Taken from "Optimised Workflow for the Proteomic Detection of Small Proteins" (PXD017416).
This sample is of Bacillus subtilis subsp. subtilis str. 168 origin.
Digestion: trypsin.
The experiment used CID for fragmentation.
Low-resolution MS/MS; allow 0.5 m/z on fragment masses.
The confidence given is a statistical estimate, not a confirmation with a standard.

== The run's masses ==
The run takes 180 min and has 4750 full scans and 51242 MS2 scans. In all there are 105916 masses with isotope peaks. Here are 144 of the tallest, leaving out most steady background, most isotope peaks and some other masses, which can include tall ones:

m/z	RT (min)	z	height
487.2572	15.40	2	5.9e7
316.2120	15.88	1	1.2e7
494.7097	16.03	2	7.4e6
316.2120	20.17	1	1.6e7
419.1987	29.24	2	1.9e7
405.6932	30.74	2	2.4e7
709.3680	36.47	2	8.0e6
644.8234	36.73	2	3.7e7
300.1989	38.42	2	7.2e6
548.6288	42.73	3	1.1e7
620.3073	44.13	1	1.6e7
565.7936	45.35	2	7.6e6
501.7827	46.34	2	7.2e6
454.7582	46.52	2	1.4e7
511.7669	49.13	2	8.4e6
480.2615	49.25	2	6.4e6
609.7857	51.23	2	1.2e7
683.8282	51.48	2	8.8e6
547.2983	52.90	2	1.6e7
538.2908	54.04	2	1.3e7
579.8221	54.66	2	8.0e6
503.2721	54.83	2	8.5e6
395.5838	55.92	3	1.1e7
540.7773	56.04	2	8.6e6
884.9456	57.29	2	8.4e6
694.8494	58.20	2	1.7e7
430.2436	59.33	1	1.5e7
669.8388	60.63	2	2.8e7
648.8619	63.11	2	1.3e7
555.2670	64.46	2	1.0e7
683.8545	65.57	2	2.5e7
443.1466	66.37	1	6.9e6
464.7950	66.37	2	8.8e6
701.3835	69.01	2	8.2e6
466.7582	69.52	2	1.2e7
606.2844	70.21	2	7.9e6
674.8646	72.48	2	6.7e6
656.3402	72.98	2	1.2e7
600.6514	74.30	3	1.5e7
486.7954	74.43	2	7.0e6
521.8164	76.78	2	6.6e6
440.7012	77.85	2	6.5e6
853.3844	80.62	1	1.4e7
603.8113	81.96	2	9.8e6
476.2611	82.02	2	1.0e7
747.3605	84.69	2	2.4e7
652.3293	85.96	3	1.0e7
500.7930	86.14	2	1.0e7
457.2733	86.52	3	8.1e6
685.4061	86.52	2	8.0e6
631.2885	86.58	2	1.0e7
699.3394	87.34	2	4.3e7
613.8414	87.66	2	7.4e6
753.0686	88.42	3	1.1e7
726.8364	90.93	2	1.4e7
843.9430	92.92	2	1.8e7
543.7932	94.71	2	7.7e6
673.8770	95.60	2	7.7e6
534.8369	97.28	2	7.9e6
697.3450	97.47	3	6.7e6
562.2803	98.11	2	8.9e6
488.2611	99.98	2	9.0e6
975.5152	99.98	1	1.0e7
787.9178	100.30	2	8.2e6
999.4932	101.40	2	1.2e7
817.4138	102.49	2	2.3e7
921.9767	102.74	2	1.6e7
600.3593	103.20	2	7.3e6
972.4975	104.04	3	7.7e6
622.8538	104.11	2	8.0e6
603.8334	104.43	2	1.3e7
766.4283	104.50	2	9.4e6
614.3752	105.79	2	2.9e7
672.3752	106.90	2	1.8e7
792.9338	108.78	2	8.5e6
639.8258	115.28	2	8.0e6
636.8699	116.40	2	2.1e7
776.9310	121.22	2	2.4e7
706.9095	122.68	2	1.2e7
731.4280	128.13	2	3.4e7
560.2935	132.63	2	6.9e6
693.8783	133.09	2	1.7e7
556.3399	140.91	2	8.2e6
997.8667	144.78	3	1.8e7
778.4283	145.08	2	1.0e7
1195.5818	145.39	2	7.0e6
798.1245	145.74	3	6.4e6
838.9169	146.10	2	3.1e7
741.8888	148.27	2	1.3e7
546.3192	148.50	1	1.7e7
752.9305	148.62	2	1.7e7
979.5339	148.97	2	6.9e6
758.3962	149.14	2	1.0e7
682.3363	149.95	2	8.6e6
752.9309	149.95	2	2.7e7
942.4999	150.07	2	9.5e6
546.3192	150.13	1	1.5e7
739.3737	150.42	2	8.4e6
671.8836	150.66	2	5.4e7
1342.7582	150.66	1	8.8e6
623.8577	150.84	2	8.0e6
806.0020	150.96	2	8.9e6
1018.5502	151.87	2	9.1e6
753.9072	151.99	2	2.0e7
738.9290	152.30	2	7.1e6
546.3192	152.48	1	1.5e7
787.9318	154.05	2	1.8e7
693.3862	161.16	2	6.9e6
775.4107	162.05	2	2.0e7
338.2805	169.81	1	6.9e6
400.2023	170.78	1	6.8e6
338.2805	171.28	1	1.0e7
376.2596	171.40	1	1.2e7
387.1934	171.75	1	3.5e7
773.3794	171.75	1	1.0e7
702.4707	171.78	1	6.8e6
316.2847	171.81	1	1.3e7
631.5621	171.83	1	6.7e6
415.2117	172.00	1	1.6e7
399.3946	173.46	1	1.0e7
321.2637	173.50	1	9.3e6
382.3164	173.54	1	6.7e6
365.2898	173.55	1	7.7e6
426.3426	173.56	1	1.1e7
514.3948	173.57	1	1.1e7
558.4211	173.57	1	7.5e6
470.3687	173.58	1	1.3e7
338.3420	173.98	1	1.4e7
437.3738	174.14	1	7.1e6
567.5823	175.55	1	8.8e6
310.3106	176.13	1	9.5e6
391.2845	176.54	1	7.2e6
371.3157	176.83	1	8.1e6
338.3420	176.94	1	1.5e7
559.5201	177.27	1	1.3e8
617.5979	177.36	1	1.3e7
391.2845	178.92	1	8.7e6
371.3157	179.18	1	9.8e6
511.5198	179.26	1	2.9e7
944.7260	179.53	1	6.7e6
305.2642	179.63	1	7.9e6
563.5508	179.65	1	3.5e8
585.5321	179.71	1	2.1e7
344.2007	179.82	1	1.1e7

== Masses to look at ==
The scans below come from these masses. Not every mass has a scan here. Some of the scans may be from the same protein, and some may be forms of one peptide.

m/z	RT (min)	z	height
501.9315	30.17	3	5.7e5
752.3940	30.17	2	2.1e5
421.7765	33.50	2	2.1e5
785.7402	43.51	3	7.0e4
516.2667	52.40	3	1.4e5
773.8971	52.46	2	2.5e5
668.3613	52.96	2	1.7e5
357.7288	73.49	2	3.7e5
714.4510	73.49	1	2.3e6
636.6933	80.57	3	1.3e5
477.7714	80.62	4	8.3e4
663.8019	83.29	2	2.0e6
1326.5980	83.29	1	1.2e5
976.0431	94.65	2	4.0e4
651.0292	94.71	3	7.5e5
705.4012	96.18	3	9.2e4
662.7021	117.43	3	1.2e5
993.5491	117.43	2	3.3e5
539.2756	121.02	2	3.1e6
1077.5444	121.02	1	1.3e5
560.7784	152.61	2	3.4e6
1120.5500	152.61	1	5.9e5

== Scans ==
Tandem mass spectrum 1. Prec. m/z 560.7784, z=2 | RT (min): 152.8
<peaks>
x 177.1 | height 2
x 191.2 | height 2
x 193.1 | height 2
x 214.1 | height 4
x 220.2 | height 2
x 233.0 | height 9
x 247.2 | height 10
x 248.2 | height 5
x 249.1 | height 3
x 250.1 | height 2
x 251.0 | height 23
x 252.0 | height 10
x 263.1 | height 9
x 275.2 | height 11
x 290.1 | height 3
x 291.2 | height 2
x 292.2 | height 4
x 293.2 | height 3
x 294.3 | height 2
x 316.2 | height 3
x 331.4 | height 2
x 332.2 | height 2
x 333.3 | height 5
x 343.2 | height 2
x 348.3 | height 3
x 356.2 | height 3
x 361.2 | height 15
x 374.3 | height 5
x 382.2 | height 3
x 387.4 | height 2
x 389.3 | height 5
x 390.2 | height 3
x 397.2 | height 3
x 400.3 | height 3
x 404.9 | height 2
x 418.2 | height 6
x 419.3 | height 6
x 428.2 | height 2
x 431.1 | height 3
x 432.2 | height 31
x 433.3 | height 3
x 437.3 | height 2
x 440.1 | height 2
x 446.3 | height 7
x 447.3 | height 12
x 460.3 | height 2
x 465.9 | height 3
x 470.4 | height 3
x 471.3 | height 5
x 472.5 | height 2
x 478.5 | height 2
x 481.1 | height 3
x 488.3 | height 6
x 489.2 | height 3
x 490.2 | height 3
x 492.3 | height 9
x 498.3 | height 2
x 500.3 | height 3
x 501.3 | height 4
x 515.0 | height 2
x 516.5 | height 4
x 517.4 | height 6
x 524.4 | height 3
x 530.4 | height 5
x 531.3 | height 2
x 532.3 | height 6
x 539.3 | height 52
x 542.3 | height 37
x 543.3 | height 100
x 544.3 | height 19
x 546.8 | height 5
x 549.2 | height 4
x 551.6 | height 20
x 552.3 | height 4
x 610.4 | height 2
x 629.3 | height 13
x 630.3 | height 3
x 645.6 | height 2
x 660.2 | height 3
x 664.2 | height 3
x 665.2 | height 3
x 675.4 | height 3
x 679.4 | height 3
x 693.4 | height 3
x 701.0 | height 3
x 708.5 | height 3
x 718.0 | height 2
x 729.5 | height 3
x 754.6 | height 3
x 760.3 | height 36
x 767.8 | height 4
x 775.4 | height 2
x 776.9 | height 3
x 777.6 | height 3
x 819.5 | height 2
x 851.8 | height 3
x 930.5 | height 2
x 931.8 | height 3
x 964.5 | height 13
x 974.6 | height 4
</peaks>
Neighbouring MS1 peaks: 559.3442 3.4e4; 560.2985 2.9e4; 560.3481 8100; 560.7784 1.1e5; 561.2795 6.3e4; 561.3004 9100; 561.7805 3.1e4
First choice: [+43.0058]-LGFMSFFTK
Certainty: highly likely
Peaks accounted for: 214.1 b2, 248.2 y2, 343.2 b3-H2O, 361.2 b3, 492.3 b4, 542.3 y4, 551.6 p-H2O(2+), 629.3 y5, 630.3 y5 iso1, 760.3 y6, 964.5 y8

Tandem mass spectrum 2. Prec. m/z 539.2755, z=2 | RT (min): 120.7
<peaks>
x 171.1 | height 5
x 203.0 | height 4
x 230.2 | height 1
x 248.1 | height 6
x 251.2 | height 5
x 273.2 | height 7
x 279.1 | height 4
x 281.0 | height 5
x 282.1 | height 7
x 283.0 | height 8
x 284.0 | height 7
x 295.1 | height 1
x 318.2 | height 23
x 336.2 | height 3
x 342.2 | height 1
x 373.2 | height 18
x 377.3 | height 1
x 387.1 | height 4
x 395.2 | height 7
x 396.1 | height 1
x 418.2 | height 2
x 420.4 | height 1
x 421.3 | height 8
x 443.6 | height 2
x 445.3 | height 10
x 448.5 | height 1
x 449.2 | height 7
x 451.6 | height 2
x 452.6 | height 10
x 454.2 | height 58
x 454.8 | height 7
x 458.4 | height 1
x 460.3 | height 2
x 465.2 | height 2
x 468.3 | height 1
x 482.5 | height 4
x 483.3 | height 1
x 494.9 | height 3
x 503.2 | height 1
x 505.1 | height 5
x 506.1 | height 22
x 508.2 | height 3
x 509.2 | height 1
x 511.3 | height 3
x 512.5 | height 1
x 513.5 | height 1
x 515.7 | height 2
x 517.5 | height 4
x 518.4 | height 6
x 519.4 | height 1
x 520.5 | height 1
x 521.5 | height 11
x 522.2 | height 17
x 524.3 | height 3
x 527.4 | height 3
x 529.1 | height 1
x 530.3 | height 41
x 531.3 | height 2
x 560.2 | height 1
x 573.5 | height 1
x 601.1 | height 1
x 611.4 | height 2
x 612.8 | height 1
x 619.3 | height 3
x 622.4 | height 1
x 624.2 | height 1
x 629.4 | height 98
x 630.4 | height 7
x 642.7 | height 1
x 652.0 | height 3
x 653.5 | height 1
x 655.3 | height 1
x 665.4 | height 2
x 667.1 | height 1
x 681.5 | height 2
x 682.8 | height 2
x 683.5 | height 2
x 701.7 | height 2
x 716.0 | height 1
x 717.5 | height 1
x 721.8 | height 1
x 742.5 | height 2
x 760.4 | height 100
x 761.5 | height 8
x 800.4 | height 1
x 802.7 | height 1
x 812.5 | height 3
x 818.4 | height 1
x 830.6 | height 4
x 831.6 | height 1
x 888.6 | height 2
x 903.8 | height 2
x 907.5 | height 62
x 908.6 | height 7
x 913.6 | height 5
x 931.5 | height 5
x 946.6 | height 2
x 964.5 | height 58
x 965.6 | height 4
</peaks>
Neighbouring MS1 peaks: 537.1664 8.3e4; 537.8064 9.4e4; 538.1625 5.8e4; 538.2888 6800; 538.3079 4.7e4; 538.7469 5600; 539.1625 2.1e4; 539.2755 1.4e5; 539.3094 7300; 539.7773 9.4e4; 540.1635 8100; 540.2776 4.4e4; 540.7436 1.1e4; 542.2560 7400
Compared with scan 1, the neutral mass is about 43.01 Da lighter. Recurring here: scan 1's y2, y5, y6 and y8. Shifted by that mass: scan 1's b2 to 171.1, b3 to 318.2, b4 to 449.2.
First choice: LGFMSFFTK
Certainty: almost certain
Peaks accounted for: 171.1 b2, 248.1 y2, 318.2 b3, 395.2 y3, 396.1 y3 iso1, 421.3 a4, 445.3 y7-H2O(2+), 449.2 b4, 454.2 y7(2+), 518.4 b5-H2O, 519.4 b5-H2O iso1, 524.3 y4-H2O, 530.3 p-H2O(2+), 611.4 y5-H2O, 629.4 y5, 630.4 y5 iso1, 665.4 b6-H2O, 760.4 y6, 761.5 y6 iso1, 812.5 b7-H2O, 830.6 b7, 831.6 b7 iso1, 907.5 y7, 908.6 y7 iso1, 931.5 b8, 964.5 y8, 965.6 y8 iso1

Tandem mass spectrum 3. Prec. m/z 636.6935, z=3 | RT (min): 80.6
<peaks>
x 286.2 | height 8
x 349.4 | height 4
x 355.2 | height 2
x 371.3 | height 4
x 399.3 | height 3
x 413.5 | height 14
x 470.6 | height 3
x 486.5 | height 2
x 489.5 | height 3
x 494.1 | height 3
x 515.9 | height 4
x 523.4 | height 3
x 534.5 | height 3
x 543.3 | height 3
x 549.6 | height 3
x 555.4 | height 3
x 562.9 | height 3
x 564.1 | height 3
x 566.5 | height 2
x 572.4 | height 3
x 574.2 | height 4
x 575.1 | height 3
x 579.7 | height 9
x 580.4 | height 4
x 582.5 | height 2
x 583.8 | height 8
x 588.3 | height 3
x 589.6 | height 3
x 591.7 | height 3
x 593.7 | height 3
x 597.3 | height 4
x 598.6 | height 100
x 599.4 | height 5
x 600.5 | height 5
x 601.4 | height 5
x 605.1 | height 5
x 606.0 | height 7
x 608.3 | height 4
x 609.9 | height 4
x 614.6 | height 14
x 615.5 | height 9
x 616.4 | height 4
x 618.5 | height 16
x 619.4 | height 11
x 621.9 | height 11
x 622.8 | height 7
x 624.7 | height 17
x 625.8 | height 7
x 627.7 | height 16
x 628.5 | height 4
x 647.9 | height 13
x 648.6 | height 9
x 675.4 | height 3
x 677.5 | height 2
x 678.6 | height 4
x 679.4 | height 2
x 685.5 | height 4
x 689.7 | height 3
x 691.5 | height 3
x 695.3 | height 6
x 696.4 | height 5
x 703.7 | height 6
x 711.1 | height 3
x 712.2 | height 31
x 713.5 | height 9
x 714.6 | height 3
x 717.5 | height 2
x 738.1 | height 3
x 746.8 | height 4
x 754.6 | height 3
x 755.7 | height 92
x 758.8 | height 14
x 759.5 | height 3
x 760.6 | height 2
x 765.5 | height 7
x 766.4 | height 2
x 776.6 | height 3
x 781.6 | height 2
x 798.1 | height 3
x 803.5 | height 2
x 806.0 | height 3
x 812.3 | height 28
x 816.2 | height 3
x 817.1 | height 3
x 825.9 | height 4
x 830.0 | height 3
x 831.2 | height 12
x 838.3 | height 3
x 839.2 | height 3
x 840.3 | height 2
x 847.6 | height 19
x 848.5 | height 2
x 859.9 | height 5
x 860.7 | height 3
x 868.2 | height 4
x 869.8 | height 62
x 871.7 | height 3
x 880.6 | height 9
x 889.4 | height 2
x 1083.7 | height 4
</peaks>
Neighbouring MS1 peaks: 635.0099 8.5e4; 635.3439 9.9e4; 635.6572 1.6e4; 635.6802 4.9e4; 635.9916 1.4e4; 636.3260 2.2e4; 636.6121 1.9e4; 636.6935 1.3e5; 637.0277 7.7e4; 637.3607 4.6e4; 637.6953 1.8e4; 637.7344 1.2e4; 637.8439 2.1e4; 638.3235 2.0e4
First choice: GIDLSQVPTGDPLGRVRK
Certainty: almost certain
Peaks accounted for: 399.3 b4, 413.5 y7(2+), 486.5 b5, 598.6 y11(2+), 614.6 b6, 712.2 y13(2+), 713.5 b7, 714.6 b7 iso1, 755.7 y14(2+), 812.3 y15(2+), 869.8 y16(2+), 1083.7 b11

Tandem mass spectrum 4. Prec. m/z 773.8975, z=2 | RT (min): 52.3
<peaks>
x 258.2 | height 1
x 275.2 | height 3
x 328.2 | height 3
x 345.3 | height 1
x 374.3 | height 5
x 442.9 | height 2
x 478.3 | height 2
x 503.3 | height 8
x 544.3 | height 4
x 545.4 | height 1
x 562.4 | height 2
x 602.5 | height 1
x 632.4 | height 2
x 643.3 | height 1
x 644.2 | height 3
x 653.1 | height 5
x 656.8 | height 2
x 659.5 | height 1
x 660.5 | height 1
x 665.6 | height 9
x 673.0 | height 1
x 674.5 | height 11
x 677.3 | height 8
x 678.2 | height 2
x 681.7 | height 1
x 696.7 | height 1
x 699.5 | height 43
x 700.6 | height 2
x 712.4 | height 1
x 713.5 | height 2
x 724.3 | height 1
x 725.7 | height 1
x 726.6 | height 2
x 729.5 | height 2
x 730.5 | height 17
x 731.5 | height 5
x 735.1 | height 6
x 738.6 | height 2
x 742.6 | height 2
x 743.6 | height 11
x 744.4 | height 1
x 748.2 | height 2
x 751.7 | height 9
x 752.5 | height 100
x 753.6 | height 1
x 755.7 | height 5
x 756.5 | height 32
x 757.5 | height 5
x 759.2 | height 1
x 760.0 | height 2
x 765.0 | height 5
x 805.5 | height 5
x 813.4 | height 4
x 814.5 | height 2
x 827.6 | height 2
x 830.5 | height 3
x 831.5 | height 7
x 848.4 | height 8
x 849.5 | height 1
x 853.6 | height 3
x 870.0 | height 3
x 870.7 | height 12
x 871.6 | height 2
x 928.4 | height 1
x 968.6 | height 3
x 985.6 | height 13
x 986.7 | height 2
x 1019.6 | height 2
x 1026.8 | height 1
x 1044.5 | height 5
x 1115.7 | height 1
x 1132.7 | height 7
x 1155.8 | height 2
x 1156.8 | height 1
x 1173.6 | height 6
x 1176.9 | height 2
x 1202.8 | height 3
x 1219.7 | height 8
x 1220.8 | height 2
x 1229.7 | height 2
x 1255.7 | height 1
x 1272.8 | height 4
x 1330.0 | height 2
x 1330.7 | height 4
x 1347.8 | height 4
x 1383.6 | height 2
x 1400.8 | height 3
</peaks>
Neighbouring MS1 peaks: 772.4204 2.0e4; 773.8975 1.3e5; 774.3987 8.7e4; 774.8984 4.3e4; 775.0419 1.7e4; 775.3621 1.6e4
First choice: AQQSFDK[+43.0058]PVEVQK
Certainty: highly likely
Peaks accounted for: 275.2 y2, 328.2 b3, 374.3 y3, 503.3 y4, 544.3 b5-H2O, 545.4 b5-H2O iso1, 562.4 b5, 665.6 y11-H2O(2+), 674.5 y11(2+), 677.3 b6, 678.2 b6 iso1, 699.5 y6, 700.6 y6 iso1, 738.6 y12(2+), 765.0 p-H2O(2+), 830.5 b7-H2O, 831.5 b7-NH3, 848.4 b7, 849.5 b7 iso1, 870.7 y7, 871.6 y7 iso1, 968.6 y8-NH3, 985.6 y8, 986.7 y8 iso1, 1044.5 b9, 1132.7 y9, 1173.6 b10, 1219.7 y10, 1220.8 y10 iso1, 1272.8 b11, 1330.7 y11-NH3, 1347.8 y11, 1400.8 b12

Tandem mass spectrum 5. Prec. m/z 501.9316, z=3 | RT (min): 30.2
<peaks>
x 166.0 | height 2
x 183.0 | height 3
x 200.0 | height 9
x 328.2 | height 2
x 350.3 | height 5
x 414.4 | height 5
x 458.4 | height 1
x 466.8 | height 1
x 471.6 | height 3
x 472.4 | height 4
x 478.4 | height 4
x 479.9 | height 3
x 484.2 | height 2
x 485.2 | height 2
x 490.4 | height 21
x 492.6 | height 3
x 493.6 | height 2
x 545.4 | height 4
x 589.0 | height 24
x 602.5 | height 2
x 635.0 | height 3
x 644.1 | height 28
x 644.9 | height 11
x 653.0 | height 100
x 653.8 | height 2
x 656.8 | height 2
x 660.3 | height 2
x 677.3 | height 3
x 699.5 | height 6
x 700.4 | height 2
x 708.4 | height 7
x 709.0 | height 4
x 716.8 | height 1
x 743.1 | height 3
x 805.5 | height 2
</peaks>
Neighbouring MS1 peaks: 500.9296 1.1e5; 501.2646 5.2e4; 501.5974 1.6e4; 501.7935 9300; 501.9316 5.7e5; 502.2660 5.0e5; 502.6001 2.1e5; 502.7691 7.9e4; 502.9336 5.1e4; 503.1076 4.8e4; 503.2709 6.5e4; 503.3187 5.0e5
Compared with scan 4, the neutral mass is about 43.01 Da lighter. The peaks in common include scan 4's b3, b6 and y6. Shifted by that mass, divided by the ion's charge: that scan's b7 to 805.5, y11(2+) to 653.0.
First choice: AQQSFDKPVEVQK
Certainty: almost certain
Peaks accounted for: 183.0 b2-NH3, 200.0 b2, 328.2 b3, 350.3 y6(2+), 414.4 y7(2+), 478.4 y12(3+), 589.0 y10(2+), 644.1 y11-H2O(2+), 653.0 y11(2+), 677.3 b6, 699.5 y6, 700.4 y6 iso1, 805.5 b7

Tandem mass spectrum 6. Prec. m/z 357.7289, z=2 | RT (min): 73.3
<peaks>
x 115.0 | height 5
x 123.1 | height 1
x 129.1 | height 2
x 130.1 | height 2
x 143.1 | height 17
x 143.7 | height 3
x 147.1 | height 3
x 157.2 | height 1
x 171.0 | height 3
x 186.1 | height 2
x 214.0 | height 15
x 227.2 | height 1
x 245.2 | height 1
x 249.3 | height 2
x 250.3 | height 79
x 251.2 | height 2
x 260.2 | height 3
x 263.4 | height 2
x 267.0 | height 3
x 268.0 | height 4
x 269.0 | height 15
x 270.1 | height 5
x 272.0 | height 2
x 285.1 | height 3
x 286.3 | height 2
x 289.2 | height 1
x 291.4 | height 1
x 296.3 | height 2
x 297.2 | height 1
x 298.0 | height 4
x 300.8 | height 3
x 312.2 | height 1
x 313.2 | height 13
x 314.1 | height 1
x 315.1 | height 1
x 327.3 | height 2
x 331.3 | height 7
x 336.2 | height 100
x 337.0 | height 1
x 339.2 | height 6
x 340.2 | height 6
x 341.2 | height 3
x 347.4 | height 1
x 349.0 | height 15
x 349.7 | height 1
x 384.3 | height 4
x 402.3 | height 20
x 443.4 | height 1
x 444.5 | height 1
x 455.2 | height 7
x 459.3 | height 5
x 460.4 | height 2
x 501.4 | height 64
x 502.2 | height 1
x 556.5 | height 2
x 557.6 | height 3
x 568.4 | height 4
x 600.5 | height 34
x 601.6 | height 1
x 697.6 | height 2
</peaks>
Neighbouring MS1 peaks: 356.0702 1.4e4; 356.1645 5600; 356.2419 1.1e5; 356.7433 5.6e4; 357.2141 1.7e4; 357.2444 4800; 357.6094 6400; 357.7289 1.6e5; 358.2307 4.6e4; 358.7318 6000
First choice: [+43.0058]-AVVAALK
Certainty: highly likely
Peaks accounted for: 115.0 b1, 130.1 y1-NH3, 147.1 y1, 186.1 a2, 214.0 b2, 260.2 y2, 285.1 a3, 300.8 y6(2+), 313.2 b3, 331.3 y3, 349.0 p-H2O(2+), 402.3 y4, 455.2 b5, 501.4 y5, 502.2 y5 iso1, 568.4 b6, 600.5 y6, 601.6 y6 iso1

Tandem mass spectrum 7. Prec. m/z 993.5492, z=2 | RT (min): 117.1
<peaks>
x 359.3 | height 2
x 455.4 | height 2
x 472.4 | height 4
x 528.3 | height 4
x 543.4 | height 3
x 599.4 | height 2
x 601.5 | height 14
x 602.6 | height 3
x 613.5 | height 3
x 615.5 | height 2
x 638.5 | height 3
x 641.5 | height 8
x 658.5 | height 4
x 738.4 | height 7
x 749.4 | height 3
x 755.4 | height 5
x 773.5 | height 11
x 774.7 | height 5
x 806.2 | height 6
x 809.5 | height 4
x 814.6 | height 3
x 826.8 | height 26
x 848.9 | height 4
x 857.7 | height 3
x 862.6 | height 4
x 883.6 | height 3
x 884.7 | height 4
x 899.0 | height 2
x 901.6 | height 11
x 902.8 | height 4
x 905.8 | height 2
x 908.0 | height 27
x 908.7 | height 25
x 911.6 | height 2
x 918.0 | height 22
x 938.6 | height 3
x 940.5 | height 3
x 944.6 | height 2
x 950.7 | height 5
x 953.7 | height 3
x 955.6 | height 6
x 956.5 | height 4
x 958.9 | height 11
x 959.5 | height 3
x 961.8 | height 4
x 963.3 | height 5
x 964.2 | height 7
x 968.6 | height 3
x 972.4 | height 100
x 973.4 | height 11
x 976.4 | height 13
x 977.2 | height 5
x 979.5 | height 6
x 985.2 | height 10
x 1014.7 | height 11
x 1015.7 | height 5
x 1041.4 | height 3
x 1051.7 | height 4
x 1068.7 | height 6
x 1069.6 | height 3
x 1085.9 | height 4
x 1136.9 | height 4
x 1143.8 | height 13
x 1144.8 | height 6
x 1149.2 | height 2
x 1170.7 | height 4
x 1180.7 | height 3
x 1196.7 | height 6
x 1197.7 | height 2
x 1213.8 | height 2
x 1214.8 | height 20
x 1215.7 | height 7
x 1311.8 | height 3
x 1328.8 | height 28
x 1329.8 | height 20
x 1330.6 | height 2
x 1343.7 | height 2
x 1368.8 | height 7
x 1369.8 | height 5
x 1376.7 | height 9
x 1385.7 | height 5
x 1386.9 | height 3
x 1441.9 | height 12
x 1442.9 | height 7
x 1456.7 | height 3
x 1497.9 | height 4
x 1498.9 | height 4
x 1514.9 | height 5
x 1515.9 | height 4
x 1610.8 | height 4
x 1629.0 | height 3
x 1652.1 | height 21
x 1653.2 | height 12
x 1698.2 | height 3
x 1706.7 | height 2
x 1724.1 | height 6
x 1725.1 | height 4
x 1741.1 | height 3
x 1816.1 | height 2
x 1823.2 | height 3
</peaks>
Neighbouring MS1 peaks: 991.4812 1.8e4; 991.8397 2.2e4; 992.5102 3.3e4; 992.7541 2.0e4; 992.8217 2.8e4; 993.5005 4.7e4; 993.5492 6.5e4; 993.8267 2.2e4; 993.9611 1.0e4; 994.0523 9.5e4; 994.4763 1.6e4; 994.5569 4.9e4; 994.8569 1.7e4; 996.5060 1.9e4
First choice: [+43.0058]-KYPLLNAEIQGDELIVK
Certainty: highly likely
Peaks accounted for: 359.3 y3, 472.4 y4, 528.3 b4-NH3, 601.5 y5, 602.6 y5 iso1, 641.5 b5-NH3, 658.5 b5, 773.5 y7, 774.7 y7 iso1, 826.8 y15(2+), 883.6 y8-H2O, 901.6 y8, 902.8 y8 iso1, 908.0 y16(2+), 944.6 a8, 955.6 b8-NH3, 956.5 b8-NH3 iso1, 972.4 b8, 973.4 b8 iso1, 1014.7 y9, 1015.7 y9 iso1, 1068.7 b9-NH3, 1069.6 b9-NH3 iso1, 1143.8 y10, 1144.8 y10 iso1, 1213.8 b10, 1214.8 y11, 1215.7 y11 iso1, 1311.8 y12-NH3, 1328.8 y12, 1329.8 y12 iso1, 1368.8 b12-NH3, 1369.8 b12-NH3 iso1, 1385.7 b12, 1386.9 b12 iso1, 1441.9 y13, 1442.9 y13 iso1, 1497.9 b13-NH3, 1498.9 b13-NH3 iso1, 1514.9 b13, 1515.9 b13 iso1, 1610.8 b14-NH3, 1652.1 y15, 1653.2 y15 iso1, 1724.1 b15-NH3, 1725.1 b15-NH3 iso1, 1741.1 b15

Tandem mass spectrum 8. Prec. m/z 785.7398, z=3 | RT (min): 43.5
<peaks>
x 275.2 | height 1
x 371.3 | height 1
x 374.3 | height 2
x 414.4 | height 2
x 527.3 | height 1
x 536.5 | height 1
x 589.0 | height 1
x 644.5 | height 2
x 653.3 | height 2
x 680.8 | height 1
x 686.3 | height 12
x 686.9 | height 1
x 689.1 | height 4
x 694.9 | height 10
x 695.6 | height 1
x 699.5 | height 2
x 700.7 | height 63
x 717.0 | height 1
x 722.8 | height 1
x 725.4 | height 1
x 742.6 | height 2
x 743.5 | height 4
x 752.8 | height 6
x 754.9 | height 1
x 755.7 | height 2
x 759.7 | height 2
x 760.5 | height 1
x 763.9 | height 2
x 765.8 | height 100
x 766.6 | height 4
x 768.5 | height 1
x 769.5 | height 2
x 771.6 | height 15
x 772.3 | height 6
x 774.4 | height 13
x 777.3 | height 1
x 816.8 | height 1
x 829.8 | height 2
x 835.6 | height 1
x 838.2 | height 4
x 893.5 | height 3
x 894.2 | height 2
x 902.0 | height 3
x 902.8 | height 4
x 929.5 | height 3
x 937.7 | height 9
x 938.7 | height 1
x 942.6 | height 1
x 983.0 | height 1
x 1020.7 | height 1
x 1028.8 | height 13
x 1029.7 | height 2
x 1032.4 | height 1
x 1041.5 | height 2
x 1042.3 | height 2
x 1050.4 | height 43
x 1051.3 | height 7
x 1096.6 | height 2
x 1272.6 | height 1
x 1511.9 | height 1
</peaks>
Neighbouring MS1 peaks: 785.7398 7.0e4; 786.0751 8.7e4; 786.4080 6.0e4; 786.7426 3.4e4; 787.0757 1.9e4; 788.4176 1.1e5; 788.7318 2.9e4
First choice: QQPQAQK[+43.0058]AQQSFDKPVEVQK
Certainty: highly likely
Peaks accounted for: 414.4 y7(2+), 700.7 y18(3+), 752.8 y13(2+), 838.2 y14(2+), 902.0 y15(2+), 937.7 y16(2+), 1050.4 y18(2+)

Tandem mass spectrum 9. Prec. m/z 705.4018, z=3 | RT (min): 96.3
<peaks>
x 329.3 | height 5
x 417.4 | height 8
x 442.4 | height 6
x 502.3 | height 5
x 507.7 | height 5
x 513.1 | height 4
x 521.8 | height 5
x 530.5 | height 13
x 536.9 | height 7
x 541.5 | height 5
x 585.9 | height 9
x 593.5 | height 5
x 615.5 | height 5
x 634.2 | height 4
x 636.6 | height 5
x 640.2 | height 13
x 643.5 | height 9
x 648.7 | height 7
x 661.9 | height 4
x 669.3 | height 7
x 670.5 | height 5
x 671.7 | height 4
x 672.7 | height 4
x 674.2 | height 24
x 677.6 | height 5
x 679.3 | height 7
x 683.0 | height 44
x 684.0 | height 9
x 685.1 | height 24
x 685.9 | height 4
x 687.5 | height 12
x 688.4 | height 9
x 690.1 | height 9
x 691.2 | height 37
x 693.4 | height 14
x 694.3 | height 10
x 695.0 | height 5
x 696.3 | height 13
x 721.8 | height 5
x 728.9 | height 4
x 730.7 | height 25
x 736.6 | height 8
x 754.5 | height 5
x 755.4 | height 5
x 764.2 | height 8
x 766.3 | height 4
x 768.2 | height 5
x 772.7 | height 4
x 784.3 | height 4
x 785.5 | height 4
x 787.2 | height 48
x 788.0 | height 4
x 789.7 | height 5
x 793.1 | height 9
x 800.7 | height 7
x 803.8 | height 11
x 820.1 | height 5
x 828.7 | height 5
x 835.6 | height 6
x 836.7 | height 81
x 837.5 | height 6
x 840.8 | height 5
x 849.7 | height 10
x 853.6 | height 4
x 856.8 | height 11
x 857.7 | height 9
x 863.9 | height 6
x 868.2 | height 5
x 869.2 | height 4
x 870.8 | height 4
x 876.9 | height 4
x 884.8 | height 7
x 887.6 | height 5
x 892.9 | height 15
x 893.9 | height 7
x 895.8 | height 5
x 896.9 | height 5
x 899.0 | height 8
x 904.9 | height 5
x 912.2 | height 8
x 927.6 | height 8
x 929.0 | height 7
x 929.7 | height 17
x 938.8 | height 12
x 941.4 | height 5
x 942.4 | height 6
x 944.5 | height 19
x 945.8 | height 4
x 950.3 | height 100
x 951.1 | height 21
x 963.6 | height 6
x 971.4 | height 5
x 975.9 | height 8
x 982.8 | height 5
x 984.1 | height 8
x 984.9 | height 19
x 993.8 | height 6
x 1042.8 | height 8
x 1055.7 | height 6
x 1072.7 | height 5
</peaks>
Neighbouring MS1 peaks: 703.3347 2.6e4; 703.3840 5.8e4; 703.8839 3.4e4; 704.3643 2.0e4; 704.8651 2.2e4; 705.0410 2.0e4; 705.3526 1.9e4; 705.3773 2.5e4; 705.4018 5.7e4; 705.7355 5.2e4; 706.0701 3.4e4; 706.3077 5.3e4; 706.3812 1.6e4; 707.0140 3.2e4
First choice: KYPLLNAEIQGDELIVK[+43.0058]K
Certainty: highly likely
Peaks accounted for: 417.4 y3, 502.3 b4, 530.5 y4, 585.9 b10(2+), 615.5 b5, 643.5 y5, 693.4 y12(2+), 793.1 b14(2+), 800.7 b7, 849.7 b15(2+), 887.6 y7, 929.7 b8, 944.5 y8, 984.9 b17(2+) or y17-H2O(2+), 1042.8 b9, 1072.7 y9

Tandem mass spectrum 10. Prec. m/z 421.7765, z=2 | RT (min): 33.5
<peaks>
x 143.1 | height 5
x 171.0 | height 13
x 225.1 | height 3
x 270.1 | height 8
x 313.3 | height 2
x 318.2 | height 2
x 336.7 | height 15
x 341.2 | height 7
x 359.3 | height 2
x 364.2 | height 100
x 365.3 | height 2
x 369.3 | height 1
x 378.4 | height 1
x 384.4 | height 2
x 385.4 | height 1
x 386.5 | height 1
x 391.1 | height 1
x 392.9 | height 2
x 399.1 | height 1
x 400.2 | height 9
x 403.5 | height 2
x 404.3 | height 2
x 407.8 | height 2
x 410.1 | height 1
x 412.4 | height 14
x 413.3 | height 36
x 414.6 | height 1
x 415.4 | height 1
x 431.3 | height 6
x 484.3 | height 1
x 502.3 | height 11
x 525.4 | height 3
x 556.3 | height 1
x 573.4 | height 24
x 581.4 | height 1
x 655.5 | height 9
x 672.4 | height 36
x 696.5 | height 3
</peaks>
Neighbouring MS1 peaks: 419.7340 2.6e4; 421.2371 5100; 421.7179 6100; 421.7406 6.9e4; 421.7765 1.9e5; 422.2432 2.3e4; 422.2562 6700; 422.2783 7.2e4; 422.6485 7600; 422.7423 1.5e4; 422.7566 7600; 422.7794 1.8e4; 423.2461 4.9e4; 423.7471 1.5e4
First choice: AVVAALK[+43.0058]K
Certainty: highly likely
Peaks accounted for: 143.1 a2, 171.0 b2, 270.1 b3, 336.7 y6(2+), 341.2 b4, 431.3 y3, 502.3 y4, 525.4 b6, 573.4 y5, 655.5 y6-NH3, 672.4 y6, 696.5 b7

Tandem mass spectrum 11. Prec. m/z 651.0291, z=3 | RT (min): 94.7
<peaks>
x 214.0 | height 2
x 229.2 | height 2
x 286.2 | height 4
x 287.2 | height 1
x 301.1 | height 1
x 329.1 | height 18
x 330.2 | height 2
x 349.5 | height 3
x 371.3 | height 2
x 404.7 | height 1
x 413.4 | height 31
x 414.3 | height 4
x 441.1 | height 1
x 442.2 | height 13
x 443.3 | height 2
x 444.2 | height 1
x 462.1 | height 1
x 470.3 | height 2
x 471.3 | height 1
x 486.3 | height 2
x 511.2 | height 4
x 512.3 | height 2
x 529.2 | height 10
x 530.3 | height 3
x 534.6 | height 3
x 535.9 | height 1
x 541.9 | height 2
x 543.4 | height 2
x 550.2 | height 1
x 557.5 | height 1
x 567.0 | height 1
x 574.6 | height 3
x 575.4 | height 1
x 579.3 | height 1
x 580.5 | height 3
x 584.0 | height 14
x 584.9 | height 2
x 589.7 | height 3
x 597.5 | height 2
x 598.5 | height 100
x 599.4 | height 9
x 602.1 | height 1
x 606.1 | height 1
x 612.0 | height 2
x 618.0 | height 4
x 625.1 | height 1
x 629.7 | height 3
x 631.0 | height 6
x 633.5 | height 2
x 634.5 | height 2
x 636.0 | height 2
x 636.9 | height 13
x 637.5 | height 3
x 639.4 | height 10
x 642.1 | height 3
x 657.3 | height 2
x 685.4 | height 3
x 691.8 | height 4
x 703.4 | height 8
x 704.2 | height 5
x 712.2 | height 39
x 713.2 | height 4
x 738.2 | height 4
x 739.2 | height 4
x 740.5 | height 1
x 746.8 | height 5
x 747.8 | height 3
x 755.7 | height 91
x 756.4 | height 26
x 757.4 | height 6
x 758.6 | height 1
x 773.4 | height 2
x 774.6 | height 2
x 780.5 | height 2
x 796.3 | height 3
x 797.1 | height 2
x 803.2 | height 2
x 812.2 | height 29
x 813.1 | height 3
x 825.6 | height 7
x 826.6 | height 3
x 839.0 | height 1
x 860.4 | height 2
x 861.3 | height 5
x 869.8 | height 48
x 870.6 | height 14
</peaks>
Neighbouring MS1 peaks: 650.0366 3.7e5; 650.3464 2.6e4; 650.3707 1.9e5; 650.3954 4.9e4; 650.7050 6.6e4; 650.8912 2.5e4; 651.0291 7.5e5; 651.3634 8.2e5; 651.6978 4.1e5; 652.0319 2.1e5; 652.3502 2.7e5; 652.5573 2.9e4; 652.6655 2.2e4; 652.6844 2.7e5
Compared with scan 3, this peptide measures about 43.01 Da heavier. Shared peaks include that scan's y7(2+), y11(2+), y13(2+), y14(2+), y15(2+) and y16(2+). Moved by the same mass: that scan's b4 to 442.2, b5 to 529.2, b6 to 657.3.
First choice: [+43.0058]-GIDLSQVPTGDPLGRVRK
Certainty: highly likely
Peaks accounted for: 286.2 y2-NH3, 329.1 b3, 413.4 y7(2+), 442.2 b4, 443.3 b4 iso1, 511.2 b5-H2O, 529.2 b5, 530.3 b5 iso1, 598.5 y11(2+), 657.3 b6, 712.2 y13(2+), 755.7 y14(2+), 812.2 y15(2+), 825.6 y7, 826.6 y7 iso1, 869.8 y16(2+)

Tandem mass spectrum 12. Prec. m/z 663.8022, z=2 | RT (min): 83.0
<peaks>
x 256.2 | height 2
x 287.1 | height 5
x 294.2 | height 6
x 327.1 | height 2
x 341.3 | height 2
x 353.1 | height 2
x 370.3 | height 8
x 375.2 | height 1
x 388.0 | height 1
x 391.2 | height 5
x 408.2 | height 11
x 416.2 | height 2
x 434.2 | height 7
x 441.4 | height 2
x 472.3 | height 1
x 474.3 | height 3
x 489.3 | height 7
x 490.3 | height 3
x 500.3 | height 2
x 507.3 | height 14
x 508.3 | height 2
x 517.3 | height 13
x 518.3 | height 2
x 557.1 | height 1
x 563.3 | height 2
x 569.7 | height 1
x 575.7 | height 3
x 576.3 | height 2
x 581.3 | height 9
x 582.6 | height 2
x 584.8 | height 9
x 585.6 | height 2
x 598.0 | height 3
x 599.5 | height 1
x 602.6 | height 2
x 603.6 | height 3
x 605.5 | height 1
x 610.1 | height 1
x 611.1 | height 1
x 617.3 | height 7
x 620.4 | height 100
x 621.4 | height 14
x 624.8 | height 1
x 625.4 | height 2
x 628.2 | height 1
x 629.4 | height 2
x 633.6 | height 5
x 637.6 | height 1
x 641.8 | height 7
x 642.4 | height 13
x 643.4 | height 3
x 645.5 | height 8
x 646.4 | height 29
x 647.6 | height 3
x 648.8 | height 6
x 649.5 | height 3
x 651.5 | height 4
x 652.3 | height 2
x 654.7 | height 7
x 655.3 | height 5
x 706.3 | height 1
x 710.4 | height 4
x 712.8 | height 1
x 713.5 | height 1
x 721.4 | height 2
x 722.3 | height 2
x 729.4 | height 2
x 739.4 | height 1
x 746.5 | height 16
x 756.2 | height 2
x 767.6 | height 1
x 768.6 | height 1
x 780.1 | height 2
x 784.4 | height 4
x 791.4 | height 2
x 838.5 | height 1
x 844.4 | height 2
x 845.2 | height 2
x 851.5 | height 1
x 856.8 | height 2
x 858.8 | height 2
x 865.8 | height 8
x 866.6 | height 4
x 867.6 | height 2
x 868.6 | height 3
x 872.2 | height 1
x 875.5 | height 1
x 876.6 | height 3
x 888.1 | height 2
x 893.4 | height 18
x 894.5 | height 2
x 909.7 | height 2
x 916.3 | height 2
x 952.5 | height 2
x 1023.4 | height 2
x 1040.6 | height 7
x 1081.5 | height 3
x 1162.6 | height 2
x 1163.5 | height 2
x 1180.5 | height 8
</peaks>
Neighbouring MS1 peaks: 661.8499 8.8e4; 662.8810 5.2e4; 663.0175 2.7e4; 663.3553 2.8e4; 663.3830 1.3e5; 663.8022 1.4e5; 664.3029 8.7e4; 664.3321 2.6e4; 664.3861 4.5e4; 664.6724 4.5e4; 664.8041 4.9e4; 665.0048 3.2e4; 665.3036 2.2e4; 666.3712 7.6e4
First choice: [+43.0058]-DQFFEQNEVK
Certainty: highly likely
Peaks accounted for: 287.1 b2, 434.2 b3, 489.3 y4, 490.3 y4 iso1, 581.3 b4, 584.8 y9(2+), 617.3 y5, 710.4 b5, 746.5 y6, 893.4 y7, 894.5 y7 iso1, 1023.4 y8-NH3, 1040.6 y8, 1081.5 b8, 1163.5 b9-NH3, 1180.5 b9

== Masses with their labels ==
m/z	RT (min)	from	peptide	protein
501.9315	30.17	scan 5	AQQSFDKPVEVQK	odhB
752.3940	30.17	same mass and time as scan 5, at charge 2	AQQSFDKPVEVQK	odhB
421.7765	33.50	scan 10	AVVAALK[+43.0058]K	odhB
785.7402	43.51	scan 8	QQPQAQK[+43.0058]AQQSFDKPVEVQK	odhB
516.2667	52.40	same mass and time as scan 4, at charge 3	AQQSFDK[+43.0058]PVEVQK	odhB
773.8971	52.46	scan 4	AQQSFDK[+43.0058]PVEVQK	odhB
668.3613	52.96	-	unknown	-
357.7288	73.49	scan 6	[+43.0058]-AVVAALK	odhB
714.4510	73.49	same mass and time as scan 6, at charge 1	[+43.0058]-AVVAALK	odhB
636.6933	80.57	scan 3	GIDLSQVPTGDPLGRVRK	odhB
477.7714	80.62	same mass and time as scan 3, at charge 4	GIDLSQVPTGDPLGRVRK	odhB
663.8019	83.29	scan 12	[+43.0058]-DQFFEQNEVK	odhB
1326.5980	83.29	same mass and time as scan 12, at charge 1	[+43.0058]-DQFFEQNEVK	odhB
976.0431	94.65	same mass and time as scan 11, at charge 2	[+43.0058]-GIDLSQVPTGDPLGRVRK	odhB
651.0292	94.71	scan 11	[+43.0058]-GIDLSQVPTGDPLGRVRK	odhB
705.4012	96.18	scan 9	KYPLLNAEIQGDELIVK[+43.0058]K	odhB
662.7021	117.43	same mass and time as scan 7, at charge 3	[+43.0058]-KYPLLNAEIQGDELIVK	odhB
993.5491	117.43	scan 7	[+43.0058]-KYPLLNAEIQGDELIVK	odhB
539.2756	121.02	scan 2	LGFMSFFTK	odhB
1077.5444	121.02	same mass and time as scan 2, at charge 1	LGFMSFFTK	odhB
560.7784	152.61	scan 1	[+43.0058]-LGFMSFFTK	odhB
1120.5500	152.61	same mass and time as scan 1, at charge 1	[+43.0058]-LGFMSFFTK	odhB

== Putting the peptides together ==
- Scans 1, 2, 3, 4, 5, 6, 7, 8, 9, 10, 11 and 12: 9 peptides of Dihydrolipoyllysine-residue succinyltransferase component of 2-oxoglutarate dehydrogenase complex (odhB, P16263). These scans cover residues 136-153, 172-191 and 233-276 of its 417 residues.